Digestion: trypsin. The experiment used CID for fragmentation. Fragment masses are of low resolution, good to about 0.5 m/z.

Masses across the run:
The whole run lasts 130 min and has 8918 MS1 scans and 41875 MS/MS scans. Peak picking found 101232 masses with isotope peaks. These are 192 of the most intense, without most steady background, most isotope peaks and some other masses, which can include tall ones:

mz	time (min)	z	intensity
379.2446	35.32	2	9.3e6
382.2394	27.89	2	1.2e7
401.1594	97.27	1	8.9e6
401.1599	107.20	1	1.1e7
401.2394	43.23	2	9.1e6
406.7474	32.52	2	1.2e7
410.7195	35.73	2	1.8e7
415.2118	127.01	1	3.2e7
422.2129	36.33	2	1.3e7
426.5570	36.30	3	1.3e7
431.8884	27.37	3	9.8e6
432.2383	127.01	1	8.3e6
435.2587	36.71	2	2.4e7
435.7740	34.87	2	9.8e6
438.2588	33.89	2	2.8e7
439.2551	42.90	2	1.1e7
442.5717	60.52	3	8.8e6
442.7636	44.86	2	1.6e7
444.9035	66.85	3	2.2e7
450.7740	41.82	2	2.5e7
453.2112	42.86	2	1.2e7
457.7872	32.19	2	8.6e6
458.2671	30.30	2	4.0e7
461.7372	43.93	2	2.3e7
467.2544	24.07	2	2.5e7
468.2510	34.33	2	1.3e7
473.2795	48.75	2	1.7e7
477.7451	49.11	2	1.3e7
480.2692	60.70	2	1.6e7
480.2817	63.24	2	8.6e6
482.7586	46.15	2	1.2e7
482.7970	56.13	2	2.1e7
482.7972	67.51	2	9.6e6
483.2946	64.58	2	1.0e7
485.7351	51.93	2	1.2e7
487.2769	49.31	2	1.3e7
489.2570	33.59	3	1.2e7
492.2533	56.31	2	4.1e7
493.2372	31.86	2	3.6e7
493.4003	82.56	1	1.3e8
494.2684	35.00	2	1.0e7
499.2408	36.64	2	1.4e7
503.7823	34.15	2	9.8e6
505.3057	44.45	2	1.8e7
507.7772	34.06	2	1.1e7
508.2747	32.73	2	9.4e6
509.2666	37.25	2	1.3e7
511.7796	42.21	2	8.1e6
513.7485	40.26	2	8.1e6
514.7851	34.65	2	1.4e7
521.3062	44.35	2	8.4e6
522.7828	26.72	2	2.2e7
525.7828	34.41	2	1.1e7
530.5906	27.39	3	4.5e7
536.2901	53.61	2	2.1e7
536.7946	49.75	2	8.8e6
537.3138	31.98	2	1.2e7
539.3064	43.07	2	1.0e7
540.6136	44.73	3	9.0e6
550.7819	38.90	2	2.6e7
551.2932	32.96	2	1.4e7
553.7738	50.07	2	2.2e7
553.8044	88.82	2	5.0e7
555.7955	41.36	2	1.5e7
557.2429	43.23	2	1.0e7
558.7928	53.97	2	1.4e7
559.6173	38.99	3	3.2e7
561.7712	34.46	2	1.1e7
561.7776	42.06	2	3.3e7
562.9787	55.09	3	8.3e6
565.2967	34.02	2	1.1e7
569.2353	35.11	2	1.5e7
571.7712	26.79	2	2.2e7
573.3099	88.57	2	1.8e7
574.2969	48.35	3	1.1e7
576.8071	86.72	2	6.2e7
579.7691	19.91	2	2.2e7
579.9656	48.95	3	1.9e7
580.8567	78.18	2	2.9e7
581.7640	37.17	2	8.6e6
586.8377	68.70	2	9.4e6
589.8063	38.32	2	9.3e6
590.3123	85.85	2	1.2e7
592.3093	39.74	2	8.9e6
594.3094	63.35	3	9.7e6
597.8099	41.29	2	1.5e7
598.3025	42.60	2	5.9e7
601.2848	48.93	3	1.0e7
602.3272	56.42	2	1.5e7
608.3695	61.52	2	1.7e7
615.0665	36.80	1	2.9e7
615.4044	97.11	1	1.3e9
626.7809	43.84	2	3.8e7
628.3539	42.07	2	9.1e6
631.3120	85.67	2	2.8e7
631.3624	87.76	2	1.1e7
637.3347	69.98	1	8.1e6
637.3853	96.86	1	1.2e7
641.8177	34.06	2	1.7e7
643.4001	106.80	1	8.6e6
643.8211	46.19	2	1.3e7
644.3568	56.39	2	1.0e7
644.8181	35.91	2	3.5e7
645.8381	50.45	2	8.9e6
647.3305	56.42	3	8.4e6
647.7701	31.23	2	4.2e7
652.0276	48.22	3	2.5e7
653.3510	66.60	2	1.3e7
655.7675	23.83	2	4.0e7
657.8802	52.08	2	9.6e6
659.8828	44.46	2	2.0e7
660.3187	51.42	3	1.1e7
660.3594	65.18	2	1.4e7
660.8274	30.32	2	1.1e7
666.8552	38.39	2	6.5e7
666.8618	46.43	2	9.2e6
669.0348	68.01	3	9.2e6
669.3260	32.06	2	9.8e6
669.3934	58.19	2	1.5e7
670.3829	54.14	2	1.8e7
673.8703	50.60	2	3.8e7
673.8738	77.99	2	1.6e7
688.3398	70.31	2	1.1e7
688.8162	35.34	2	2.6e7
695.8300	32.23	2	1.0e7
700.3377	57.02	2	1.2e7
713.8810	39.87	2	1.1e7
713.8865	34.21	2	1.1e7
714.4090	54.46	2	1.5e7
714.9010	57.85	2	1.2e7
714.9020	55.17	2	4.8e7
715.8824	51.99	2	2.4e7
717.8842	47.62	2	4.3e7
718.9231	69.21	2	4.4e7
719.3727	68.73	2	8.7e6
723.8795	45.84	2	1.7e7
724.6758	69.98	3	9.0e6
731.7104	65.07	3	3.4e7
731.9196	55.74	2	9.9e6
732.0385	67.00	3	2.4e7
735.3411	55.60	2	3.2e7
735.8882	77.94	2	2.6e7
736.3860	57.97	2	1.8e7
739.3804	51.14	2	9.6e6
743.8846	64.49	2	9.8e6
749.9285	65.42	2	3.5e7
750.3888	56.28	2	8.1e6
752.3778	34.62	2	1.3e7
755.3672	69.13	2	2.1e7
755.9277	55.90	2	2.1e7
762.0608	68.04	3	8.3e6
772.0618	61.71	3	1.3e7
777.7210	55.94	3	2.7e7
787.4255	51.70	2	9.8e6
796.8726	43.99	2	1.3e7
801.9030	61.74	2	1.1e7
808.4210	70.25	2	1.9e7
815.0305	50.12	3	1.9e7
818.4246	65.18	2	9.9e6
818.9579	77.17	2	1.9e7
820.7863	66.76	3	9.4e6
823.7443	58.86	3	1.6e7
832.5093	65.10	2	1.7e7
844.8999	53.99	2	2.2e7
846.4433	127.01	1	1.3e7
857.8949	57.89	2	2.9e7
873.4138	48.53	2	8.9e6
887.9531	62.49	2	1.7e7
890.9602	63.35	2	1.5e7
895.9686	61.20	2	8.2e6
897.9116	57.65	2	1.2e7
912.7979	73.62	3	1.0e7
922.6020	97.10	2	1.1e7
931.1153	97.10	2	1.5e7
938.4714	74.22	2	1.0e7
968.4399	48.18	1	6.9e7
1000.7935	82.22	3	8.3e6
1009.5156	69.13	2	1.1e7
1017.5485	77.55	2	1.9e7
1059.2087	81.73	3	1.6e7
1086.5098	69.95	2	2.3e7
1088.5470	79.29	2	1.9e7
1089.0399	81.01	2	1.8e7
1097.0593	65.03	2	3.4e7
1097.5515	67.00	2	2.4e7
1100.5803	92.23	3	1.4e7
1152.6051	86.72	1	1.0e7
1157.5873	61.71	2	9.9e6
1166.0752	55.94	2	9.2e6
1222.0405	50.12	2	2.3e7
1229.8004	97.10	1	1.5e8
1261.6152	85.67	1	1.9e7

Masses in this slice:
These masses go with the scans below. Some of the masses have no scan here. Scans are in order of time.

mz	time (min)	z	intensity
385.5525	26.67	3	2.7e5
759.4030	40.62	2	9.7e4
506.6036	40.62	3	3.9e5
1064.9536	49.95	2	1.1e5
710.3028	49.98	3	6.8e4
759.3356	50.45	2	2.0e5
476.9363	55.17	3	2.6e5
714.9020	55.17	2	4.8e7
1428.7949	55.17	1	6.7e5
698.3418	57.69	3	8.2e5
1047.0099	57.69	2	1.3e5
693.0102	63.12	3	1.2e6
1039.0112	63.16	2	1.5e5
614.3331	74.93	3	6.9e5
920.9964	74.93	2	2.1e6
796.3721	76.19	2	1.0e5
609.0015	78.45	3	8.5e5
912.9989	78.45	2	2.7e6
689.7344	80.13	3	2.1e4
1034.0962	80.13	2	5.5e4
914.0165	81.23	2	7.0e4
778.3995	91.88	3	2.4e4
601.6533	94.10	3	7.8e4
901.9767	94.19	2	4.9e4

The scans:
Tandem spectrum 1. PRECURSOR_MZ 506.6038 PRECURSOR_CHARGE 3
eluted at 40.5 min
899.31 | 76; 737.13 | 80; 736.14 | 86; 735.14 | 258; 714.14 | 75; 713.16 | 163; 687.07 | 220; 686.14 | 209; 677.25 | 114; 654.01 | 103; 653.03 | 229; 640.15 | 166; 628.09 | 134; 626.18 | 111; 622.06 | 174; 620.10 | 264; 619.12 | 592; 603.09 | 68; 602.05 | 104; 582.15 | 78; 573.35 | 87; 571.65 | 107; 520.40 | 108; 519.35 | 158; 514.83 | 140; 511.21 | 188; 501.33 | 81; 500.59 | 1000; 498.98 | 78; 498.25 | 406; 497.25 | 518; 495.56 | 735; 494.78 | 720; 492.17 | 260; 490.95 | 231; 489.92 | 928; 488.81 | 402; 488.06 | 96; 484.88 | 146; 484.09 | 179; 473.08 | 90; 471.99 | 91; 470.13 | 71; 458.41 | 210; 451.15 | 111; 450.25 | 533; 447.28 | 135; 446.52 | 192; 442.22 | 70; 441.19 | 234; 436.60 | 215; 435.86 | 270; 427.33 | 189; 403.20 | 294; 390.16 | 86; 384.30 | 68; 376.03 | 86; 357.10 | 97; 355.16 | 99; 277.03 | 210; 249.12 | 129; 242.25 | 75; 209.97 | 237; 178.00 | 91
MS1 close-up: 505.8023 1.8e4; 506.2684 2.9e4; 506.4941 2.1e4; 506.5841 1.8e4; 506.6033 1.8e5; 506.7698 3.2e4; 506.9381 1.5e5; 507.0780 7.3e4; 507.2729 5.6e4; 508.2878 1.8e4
Call: KLLGVDSWENTQK
P(correct): 99%
Interpreted peaks: 500.59: precursor-H2O+++, 489.92: y4, 619.12: y5, 450.25: b8++, 403.20: y6++, 620.10: y5 iso1, 490.95: y4 iso1, 511.21: b5, 514.83: b9++, 355.16: b3, 376.03: y3, 582.15: y10++, 899.31: b8, 242.25: b2, 384.30: a4

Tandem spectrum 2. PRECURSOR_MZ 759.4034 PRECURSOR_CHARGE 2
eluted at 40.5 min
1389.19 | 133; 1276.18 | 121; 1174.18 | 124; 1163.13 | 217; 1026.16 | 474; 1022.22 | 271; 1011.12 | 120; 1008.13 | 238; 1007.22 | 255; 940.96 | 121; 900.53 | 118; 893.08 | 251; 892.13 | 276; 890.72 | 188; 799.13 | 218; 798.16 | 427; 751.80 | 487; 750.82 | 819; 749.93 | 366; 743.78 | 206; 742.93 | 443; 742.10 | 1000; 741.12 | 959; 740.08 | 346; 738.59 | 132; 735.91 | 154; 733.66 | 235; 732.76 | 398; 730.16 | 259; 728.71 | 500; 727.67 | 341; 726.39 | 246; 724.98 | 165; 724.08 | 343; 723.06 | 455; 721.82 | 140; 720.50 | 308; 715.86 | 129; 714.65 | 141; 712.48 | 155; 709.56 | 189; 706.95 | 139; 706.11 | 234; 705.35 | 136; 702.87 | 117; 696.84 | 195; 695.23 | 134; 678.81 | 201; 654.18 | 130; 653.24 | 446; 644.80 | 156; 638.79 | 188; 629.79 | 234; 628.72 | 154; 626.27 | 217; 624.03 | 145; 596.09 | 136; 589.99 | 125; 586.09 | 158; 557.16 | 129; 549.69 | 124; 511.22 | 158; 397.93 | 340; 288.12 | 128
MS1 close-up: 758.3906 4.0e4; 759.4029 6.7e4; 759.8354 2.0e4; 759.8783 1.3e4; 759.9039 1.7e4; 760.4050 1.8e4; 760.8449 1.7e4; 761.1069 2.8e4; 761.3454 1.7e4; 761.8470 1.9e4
Call: KLLGVDSWENTQK
P(correct): 90%
Interpreted peaks: 750.82: precursor-H2O++, 1007.22: y8, 626.27: b6, 638.79: y11++, 511.22: b5

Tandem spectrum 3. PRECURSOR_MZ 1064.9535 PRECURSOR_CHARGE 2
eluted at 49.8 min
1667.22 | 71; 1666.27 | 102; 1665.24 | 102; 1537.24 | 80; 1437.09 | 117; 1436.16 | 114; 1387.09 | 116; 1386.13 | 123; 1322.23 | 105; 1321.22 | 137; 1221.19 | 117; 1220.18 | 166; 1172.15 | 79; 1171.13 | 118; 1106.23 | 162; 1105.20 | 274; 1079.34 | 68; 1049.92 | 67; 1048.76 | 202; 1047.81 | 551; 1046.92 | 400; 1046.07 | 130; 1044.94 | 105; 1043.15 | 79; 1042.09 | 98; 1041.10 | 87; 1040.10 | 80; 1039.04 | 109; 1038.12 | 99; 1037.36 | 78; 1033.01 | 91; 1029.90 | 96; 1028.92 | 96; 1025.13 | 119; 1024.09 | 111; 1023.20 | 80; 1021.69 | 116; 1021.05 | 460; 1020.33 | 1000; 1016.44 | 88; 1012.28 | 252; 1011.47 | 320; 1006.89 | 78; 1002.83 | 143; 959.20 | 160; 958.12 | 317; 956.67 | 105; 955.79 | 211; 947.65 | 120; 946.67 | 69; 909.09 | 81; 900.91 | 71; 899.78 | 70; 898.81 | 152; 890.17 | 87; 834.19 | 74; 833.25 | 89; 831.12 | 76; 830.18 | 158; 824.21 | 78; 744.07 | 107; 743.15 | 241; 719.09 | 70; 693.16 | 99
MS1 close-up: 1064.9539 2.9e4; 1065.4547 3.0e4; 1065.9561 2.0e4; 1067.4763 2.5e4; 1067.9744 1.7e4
Call: RGSAANWSQFDTDTQMNEA
P(correct): 99%
Interpreted peaks: 1020.33: b18++, 958.12: b9, 1105.20: b10, 743.15: b7, 955.79: b17++, 1220.18: b11, 1106.23: b10 iso1, 959.20: b9 iso1, 830.18: b8, 898.81: b16++, 1321.22: b12, 1386.13: y12, 1171.13: y10, 1221.19: b11 iso1, 1437.09: b13 iso1, 1387.09: y12 iso1, 1436.16: b13, 1024.09: y9, 744.07: b7 iso1, 1322.23: b12 iso1, 1665.24: b15, 1666.27: b15 iso1, 693.16: y6, 833.25: b15++, 909.09: y8, 1537.24: b14, 1172.15: y10 iso1, 831.12: b8 iso1

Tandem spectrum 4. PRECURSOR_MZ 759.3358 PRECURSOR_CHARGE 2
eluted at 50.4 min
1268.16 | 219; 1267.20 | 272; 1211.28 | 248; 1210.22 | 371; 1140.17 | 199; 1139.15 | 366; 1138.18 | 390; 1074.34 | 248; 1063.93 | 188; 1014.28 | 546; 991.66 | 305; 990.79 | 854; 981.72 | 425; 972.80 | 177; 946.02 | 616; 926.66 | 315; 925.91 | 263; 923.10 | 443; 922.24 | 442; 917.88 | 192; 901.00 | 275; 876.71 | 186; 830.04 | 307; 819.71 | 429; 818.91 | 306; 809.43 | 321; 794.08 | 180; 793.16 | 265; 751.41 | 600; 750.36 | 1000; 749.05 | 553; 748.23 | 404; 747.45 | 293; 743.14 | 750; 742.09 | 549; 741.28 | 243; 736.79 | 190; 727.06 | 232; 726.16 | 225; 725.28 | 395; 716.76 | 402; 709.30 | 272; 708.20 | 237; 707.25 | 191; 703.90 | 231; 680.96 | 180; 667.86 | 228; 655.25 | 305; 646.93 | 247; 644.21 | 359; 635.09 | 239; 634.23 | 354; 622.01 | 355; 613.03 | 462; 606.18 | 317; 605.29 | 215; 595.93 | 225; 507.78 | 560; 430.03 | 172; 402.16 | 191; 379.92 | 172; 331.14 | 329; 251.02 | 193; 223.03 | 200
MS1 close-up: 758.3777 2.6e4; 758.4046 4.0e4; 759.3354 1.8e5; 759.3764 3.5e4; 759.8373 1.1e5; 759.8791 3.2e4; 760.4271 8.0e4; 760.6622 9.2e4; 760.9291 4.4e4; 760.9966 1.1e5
Call: SYESEEDFEAALK
P(correct): 99%
Interpreted peaks: 750.36: precursor-H2O++, 922.24: y8, 725.28: b6, 1138.18: y10, 634.23: y11++, 331.14: y3, 1267.20: y11, 793.16: y7, 726.16: b6 iso1, 595.93: b5, 1268.16: y11 iso1, 223.03: a2, 251.02: b2, 402.16: y4, 379.92: b3

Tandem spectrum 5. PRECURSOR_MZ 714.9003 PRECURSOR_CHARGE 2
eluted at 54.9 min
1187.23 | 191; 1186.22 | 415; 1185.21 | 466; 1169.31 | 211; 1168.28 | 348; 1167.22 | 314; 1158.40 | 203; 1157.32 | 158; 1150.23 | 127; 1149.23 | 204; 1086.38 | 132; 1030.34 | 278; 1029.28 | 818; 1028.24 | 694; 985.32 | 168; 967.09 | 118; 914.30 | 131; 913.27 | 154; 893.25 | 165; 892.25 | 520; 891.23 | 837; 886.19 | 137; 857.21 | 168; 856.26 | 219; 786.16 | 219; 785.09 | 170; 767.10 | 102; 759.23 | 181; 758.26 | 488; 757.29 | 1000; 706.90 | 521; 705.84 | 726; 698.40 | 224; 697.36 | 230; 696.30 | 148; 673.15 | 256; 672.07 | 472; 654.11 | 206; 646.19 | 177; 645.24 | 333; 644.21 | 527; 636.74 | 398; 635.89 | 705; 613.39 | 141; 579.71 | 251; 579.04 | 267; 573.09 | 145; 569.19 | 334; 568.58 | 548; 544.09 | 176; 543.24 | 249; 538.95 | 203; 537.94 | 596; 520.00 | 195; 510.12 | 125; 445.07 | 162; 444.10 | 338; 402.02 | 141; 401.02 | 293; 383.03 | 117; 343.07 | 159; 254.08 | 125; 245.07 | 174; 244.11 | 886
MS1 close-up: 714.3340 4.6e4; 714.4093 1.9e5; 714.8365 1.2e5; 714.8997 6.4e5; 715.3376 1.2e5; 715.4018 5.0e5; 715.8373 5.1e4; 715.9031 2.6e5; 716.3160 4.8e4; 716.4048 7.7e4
Call: ASLEN(deam)GVLTVTVPK
P(correct): 95%
Interpreted peaks: 757.29: y7, 244.11: y2 or a3, 705.84: precursor-H2O++, 635.89: y12++, 1028.24: y10, 644.21: y6, 758.26: y7 iso1, 672.07: b7, 444.10: y4, 401.02: b4, 673.15: b7 iso1, 543.24: y5, 856.26: y8, 654.11: b7-H2O, 785.09: b8, 985.32: b10, 343.07: y3, 1157.32: y11, 913.27: y9, 573.09: b6, 886.19: b9, 1086.38: b11, 254.08: b3-H2O, 383.03: b4-H2O, 767.10: b8-H2O

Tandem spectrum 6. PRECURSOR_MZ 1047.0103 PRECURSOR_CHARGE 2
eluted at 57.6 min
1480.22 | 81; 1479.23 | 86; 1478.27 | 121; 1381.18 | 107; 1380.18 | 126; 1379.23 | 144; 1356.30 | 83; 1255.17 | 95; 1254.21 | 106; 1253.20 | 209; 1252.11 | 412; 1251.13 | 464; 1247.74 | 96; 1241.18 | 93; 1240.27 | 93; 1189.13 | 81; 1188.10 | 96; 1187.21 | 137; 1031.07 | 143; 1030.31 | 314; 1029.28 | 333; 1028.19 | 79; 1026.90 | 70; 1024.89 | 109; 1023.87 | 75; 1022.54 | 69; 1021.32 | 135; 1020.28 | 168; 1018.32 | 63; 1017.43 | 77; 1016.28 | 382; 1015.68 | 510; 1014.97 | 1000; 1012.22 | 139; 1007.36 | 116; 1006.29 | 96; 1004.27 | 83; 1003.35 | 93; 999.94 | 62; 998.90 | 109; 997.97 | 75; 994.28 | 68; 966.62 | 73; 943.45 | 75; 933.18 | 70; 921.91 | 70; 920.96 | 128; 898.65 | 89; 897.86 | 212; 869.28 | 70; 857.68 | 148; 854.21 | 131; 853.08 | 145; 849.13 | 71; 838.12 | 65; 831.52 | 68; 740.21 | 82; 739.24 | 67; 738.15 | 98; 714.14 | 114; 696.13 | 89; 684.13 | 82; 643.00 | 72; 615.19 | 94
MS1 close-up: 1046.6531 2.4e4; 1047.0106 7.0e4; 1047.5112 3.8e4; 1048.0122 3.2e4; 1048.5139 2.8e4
Call: SSVLLDVKPWDDETDM(ox)VK
P(correct): 90%
Interpreted peaks: 1251.13: y10, 1252.11: y10 iso1, 853.08: y7, 1379.23: y11, 1380.18: y11 iso1, 1478.27: y12, 714.14: b7, 738.15: y6, 615.19: b6, 1003.35: y17++, 1240.27: b11, 696.13: b7-H2O, 1479.23: y12 iso1, 994.28: y17-H2O++

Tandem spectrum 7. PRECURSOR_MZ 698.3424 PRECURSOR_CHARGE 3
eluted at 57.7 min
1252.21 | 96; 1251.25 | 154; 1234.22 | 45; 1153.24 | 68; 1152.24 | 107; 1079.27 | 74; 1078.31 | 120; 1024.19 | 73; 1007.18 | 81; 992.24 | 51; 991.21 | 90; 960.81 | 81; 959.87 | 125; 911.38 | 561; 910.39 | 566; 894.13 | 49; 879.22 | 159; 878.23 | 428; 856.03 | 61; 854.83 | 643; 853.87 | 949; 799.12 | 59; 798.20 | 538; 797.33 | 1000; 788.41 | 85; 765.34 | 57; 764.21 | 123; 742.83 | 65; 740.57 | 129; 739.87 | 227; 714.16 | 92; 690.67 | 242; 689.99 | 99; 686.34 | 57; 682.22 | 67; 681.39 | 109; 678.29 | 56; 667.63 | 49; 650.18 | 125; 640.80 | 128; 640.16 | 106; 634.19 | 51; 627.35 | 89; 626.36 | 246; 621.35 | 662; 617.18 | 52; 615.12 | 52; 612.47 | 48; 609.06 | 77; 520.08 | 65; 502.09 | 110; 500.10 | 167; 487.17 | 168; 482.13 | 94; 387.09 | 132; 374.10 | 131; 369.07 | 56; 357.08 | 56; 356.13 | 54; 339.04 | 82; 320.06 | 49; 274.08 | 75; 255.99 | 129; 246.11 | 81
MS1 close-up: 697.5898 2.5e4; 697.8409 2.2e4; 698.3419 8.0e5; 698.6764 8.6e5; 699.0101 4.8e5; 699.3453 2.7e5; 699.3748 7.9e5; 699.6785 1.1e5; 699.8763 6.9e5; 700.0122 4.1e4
The same neutral mass as scan 6, in a different charge state and at about the same time. Shared peaks include that scan's b6, b7 and y10.
Call: SSVLLDVKPWDDETDM(ox)VK
P(correct): 99%
Interpreted peaks: 797.33: y13++, 853.87: y14++, 910.39: y15++, 626.36: y10++, 690.67: y11++, 739.87: y12++, 500.10: b5, 1251.25: y10, 387.09: b4, 255.99: b3-H2O, 959.87: y16++, 681.39: y11-H2O++, 1252.21: y10 iso1, 482.13: b5-H2O, 714.16: b7, 788.41: y13-H2O++, 246.11: y2, 609.06: y5, 274.08: b3, 742.83: b13++, 686.34: a7, 369.07: b4-H2O, 678.29: b12++, 617.18: y10-H2O++, 615.12: b6

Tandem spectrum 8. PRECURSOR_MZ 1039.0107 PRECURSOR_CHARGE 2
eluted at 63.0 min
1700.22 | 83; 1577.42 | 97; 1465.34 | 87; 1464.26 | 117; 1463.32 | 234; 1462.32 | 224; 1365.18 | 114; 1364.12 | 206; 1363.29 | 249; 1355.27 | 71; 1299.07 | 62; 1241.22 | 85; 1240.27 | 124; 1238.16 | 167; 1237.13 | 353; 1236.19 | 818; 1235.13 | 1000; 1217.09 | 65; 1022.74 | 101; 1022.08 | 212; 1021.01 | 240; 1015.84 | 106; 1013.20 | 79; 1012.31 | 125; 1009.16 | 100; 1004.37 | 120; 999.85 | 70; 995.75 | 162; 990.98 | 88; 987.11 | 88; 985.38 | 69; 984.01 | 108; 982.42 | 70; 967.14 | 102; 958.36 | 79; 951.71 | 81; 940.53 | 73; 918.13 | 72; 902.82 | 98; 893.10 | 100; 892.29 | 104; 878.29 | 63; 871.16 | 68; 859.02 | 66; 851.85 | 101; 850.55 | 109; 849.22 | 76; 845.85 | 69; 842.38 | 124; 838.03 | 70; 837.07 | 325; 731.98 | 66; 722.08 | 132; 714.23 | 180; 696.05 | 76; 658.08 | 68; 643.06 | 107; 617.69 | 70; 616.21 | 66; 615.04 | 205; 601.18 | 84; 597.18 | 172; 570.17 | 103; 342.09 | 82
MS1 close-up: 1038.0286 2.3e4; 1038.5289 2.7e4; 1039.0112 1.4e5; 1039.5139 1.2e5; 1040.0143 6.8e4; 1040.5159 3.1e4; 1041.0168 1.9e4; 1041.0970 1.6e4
Against scan 7, the neutral mass is about 16.00 Da lighter. Shared peaks include scan 7's b6 and b7. Shifted by that mass, divided by the ion's charge: scan 7's y10 to 1235.13, y12++ to 731.98, y14++ to 845.85, y16++ to 951.71.
Call: SSVLLDVKPWDDETDMVK
P(correct): 99%
Interpreted peaks: 1235.13: y10, 1236.19: y10 iso1, 837.07: y7, 1363.29: y11, 1463.32: y12 iso1, 1462.32: y12, 1364.12: y11 iso1, 615.04: b6, 714.23: b7, 597.18: b6-H2O, 722.08: y6, 1240.27: b11, 842.38: b8, 1577.42: y13, 1241.22: b11 iso1, 951.71: y16++, 696.05: b7-H2O, 1355.27: b12, 838.03: y7 iso1, 845.85: y14++, 616.21: b6 iso1, 731.98: y12++, 1217.09: y10-H2O

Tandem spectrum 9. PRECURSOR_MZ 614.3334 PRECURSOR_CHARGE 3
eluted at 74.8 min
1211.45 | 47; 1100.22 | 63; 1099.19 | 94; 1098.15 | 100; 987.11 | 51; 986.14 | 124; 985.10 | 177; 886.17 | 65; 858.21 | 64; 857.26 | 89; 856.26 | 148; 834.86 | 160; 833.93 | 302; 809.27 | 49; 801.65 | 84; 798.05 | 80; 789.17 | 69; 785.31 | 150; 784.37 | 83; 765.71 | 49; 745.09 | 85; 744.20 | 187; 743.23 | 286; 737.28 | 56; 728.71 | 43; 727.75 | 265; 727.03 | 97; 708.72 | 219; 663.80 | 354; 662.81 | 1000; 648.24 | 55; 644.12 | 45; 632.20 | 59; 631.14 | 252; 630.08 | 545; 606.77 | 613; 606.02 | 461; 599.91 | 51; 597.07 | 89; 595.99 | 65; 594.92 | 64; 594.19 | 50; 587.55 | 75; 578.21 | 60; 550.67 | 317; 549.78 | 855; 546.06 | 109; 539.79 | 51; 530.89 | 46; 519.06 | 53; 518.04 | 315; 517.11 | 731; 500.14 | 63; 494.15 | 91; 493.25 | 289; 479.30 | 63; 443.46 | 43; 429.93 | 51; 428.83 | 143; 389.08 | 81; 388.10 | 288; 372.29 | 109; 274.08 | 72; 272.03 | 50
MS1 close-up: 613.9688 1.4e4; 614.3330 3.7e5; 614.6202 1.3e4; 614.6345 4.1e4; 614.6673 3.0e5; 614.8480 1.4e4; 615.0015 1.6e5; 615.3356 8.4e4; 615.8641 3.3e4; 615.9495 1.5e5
Call: M(ox)VADLPEGGVLLLENVR
P(correct): 99%
Interpreted peaks: 662.81: b13++, 549.78: b11++, 517.11: y4, 606.77: b12++, 630.08: y5, 518.04: y4 iso1, 833.93: b16++, 493.25: b10++, 388.10: y3, 743.23: y6, 727.75: b14++, 631.14: y5 iso1, 985.10: b10, 856.26: y7, 428.83: y7++, 986.14: b10 iso1, 372.29: y6++, 546.06: b5, 1098.15: b11, 597.07: b12-H2O++, 857.26: y7 iso1, 784.37: b15++, 389.08: y3 iso1, 798.05: y15++, 274.08: y2, 886.17: b9, 500.14: y4-NH3, 648.24: y12++, 599.91: y11++, 1211.45: b12, 443.46: b9++

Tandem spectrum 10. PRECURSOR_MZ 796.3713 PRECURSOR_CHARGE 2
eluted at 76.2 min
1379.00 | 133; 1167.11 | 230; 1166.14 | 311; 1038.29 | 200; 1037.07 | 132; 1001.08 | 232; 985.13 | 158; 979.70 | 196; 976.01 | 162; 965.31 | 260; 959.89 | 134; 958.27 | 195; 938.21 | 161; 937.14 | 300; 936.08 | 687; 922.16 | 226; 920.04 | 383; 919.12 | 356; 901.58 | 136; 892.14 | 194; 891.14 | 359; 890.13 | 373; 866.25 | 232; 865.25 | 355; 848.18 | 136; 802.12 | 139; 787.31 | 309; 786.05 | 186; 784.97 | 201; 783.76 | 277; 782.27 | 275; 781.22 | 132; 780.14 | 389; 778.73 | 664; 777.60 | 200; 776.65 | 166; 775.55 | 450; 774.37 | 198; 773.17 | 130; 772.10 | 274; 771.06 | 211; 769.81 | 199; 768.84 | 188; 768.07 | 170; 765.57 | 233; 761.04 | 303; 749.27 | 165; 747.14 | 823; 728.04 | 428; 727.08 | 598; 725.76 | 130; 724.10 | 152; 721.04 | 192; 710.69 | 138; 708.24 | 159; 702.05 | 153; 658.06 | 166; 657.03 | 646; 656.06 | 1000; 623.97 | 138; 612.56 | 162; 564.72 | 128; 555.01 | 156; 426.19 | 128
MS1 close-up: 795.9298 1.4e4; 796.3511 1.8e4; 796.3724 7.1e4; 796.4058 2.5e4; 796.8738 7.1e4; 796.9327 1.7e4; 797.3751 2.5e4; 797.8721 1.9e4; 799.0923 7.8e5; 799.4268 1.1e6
Call: NVLVEFYAPWC(cam)GH
P(correct): 98%
Interpreted peaks: 656.06: y5, 727.08: y6, 890.13: y7, 865.25: b7, 1166.14: y9, 787.31: precursor-H2O++, 866.25: b7 iso1, 1167.11: y9 iso1, 555.01: b5, 702.05: b6, 848.18: b7-NH3, 426.19: b4

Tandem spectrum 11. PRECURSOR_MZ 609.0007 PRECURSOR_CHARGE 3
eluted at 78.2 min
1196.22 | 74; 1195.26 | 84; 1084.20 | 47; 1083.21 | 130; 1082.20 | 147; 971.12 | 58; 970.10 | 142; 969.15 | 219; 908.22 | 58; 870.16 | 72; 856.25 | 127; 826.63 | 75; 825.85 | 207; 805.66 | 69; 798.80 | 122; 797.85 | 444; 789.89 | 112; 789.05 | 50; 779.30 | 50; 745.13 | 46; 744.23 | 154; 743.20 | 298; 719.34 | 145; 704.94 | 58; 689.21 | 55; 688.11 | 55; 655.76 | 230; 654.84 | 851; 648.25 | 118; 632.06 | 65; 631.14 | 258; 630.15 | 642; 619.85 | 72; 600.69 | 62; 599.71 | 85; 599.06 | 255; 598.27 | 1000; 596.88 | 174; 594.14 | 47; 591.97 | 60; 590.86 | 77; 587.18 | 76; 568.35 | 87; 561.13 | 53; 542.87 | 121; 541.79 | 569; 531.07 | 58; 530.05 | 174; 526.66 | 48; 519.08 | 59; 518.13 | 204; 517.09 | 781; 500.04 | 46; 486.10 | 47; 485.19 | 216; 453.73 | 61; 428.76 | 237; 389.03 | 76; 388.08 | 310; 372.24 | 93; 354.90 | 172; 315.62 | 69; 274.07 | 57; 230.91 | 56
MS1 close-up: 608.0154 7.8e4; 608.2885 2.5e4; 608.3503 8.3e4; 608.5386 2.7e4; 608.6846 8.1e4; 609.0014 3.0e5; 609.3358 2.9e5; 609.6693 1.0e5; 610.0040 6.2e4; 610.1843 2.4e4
Relative to scan 9, this peptide measures about 16.00 Da lighter. Shared peaks include that scan's y5, y6, y6++, y7, y7++, y11++, y12++ and y15++. Moved by the same mass, divided by the ion's charge: that scan's b5 to 530.05, b9 to 870.16, b10 to 969.15, b10++ to 485.19, b11++ to 541.79.
Call: MVADLPEGGVLLLENVR
P(correct): 99%
Interpreted peaks: 598.27: b12++, 654.84: b13++, 517.09: y4, 630.15: y5, 541.79: b11++, 797.85: y15++, 388.08: y3, 743.20: y6, 631.14: y5 iso1, 428.76: y7++, 969.15: b10, 485.19: b10++, 825.85: b16++, 518.13: y4 iso1, 530.05: b5, 744.23: y6 iso1, 719.34: b14++, 970.10: b10 iso1, 856.25: y7, 648.25: y12++, 372.24: y6++, 599.71: y11++, 870.16: b9, 315.62: y5++, 704.94: y13++, 531.07: b5 iso1, 274.07: y2, 230.91: b2, 500.04: y4-NH3

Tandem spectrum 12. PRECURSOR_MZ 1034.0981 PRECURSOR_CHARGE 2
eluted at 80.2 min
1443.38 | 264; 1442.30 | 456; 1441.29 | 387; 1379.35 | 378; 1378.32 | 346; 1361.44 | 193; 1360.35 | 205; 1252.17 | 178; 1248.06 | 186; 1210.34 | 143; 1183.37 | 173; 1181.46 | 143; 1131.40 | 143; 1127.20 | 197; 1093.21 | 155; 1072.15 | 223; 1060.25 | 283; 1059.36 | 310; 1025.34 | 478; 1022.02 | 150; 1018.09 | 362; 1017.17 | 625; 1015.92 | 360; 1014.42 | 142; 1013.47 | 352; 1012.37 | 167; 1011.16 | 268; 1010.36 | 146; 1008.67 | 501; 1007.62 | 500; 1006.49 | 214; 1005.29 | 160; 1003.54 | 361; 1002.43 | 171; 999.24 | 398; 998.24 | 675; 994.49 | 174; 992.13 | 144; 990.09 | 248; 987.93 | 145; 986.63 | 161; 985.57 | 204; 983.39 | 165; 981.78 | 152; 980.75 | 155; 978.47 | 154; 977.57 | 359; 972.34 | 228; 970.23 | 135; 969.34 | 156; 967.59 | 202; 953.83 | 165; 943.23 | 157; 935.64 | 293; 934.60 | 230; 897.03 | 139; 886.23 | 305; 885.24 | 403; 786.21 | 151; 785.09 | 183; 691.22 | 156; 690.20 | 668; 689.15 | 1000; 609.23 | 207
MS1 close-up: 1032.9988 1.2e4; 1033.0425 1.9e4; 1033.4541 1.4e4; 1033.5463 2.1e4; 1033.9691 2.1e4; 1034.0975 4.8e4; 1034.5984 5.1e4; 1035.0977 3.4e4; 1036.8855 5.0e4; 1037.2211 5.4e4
Call: LAILNTPLTASSPVPGLFQK
P(correct): 90%
Interpreted peaks: 689.15: y6, 885.24: y8, 977.57: y19++, 1059.36: y10, 972.34: y9, 609.23: b6-NH3

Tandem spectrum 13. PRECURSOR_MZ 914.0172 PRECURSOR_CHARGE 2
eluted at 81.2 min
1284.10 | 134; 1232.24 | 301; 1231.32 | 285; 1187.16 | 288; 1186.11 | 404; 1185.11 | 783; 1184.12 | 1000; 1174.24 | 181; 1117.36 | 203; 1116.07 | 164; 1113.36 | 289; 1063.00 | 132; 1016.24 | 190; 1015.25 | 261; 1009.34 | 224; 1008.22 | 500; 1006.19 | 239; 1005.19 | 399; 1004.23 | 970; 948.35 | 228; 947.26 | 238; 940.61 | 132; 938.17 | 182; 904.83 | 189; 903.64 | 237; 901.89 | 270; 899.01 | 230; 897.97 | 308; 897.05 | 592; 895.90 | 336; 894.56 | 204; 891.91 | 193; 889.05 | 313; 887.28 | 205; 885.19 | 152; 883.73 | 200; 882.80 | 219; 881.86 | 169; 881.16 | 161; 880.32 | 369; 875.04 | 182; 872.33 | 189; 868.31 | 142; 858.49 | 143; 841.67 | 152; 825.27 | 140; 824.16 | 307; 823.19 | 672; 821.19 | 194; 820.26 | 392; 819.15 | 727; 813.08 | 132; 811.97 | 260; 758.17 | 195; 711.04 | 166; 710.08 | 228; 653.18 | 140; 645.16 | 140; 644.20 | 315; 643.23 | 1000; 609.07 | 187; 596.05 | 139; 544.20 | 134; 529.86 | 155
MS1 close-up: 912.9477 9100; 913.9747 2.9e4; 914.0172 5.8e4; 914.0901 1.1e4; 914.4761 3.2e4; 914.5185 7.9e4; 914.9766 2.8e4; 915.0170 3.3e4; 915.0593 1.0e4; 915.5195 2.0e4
Call: VAILGAAGGIGQPLAM(ox)LMK
P(correct): 20%
Competing matches: VAIIGAAGGIGQPLSMLMK, 20%; VAILGAAGGIGQPLSMLMK, 20%
Interpreted peaks for the leading candidate: 1004.23: y9, 819.15: y7, 823.19: b10, 1008.22: b12, 1005.19: y9 iso1, 820.26: y7 iso1, 880.32: b11, 824.16: b10 iso1, 1231.32: y12, 947.26: y8, 710.08: b9, 1009.34: b12 iso1, 1117.36: y10, 609.07: y5, 1174.24: y11, 881.16: b11 iso1, 653.18: b8, 596.05: b7

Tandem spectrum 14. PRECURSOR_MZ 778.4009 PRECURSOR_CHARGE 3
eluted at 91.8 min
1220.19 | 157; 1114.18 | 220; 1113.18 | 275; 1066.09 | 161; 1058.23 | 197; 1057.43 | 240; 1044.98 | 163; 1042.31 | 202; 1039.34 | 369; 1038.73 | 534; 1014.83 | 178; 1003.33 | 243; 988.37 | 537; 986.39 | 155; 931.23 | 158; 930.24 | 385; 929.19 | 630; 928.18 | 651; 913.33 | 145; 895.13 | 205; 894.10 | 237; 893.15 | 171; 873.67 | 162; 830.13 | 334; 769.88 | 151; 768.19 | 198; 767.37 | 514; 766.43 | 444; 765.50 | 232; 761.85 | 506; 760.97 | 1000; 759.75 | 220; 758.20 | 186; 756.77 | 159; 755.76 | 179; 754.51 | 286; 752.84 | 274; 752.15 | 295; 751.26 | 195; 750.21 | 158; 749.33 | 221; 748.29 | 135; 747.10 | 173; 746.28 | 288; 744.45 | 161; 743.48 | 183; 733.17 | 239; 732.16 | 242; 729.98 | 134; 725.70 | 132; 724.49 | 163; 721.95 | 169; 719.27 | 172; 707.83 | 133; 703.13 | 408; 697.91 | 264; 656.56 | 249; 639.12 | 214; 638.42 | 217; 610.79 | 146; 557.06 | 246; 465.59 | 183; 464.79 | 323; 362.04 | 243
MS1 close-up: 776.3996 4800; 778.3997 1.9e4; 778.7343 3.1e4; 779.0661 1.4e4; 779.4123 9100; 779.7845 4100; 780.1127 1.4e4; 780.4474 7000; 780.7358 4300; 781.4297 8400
Call: unidentified

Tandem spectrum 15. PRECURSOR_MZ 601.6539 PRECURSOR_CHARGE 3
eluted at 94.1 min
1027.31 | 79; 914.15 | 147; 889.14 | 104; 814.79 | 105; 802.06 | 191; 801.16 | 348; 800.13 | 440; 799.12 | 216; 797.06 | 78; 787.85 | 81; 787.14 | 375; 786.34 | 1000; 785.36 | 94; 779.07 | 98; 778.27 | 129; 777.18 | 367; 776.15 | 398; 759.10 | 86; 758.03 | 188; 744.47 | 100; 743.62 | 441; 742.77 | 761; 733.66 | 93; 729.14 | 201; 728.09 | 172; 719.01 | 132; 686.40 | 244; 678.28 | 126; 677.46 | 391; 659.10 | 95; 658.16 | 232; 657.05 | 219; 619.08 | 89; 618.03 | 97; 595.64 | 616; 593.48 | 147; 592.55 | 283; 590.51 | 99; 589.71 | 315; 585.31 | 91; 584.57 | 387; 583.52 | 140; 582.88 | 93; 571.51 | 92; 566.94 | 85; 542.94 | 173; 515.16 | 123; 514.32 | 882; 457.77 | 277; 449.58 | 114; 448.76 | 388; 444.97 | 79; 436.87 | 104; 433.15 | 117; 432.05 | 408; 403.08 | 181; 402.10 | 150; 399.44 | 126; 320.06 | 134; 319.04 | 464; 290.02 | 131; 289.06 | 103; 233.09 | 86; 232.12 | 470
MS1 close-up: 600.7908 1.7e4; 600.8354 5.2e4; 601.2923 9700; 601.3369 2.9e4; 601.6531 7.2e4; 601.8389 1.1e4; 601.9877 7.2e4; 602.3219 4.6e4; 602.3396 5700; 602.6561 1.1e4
Call: PSPEFVASVLGTWLSGR
P(correct): 99%
Interpreted peaks: 786.34: b15++, 514.32: b10++, 742.77: b14++, 595.64: precursor-H2O+++, 232.12: y2, 319.04: y3, 432.05: y4, 776.15: y7, 677.46: b13-H2O++, 448.76: b9-H2O++, 457.77: b9++, 686.40: b13++, 657.05: b6, 542.94: b11++, 728.09: b7, 914.15: b9, 433.15: y4 iso1, 814.79: b16++, 889.14: y8, 618.03: y5, 1027.31: b10, 444.97: y8++, 797.06: b8-H2O

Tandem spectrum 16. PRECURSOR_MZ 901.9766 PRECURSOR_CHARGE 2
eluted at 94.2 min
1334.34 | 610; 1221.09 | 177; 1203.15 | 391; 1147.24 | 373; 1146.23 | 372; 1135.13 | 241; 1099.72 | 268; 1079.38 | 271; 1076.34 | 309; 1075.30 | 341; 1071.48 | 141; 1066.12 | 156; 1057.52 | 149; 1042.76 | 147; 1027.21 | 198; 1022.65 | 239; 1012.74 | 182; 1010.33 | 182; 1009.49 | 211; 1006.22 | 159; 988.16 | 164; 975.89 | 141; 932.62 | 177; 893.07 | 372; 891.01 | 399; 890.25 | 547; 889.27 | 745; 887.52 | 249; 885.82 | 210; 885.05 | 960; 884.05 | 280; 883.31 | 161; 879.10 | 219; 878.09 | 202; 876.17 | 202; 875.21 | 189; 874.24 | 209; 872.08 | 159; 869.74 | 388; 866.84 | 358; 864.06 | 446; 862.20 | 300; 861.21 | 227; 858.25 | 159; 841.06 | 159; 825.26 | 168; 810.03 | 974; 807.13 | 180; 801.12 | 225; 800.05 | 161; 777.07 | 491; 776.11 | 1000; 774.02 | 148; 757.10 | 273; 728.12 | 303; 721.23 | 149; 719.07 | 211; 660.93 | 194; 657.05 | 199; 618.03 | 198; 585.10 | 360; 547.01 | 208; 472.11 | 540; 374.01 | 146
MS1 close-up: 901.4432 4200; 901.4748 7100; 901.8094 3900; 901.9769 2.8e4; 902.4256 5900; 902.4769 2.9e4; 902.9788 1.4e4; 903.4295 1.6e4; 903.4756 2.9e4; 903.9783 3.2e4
The same neutral mass as scan 15, in a different charge state and at about the same time. Recurring here: scan 15's b6, b7, b10, y5, y7 and y8.
Call: PSPEFVASVLGTWLSGR
P(correct): 99%
Interpreted peaks: 776.11: y7, 810.03: y15++, 889.27: y8, 890.25: y8 iso1, 777.07: y7 iso1, 893.07: precursor-H2O++, 1146.23: y11, 1075.30: y10, 728.12: b7, 719.07: y6, 657.05: b6, 618.03: y5, 1027.21: b10

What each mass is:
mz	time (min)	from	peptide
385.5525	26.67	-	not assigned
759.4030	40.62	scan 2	KLLGVDSWENTQK
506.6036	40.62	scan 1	KLLGVDSWENTQK
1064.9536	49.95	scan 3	RGSAANWSQFDTDTQMNEA
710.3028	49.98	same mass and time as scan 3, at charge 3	RGSAANWSQFDTDTQMNEA
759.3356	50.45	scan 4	SYESEEDFEAALK
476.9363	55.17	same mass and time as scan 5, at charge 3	ASLEN(deam)GVLTVTVPK
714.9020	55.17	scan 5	ASLEN(deam)GVLTVTVPK
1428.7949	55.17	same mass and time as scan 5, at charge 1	ASLEN(deam)GVLTVTVPK
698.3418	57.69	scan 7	SSVLLDVKPWDDETDM(ox)VK
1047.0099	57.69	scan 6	SSVLLDVKPWDDETDM(ox)VK
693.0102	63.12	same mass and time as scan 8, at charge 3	SSVLLDVKPWDDETDMVK
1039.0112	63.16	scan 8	SSVLLDVKPWDDETDMVK
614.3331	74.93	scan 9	M(ox)VADLPEGGVLLLENVR
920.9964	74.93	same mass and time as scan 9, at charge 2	M(ox)VADLPEGGVLLLENVR
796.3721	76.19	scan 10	NVLVEFYAPWC(cam)GH
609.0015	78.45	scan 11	MVADLPEGGVLLLENVR
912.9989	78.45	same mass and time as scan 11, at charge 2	MVADLPEGGVLLLENVR
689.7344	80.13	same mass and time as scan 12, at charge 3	LAILNTPLTASSPVPGLFQK
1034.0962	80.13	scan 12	LAILNTPLTASSPVPGLFQK
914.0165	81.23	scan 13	VAILGAAGGIGQPLAM(ox)LMK (only a guess)
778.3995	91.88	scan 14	not assigned
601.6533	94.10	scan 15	PSPEFVASVLGTWLSGR
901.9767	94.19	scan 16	PSPEFVASVLGTWLSGR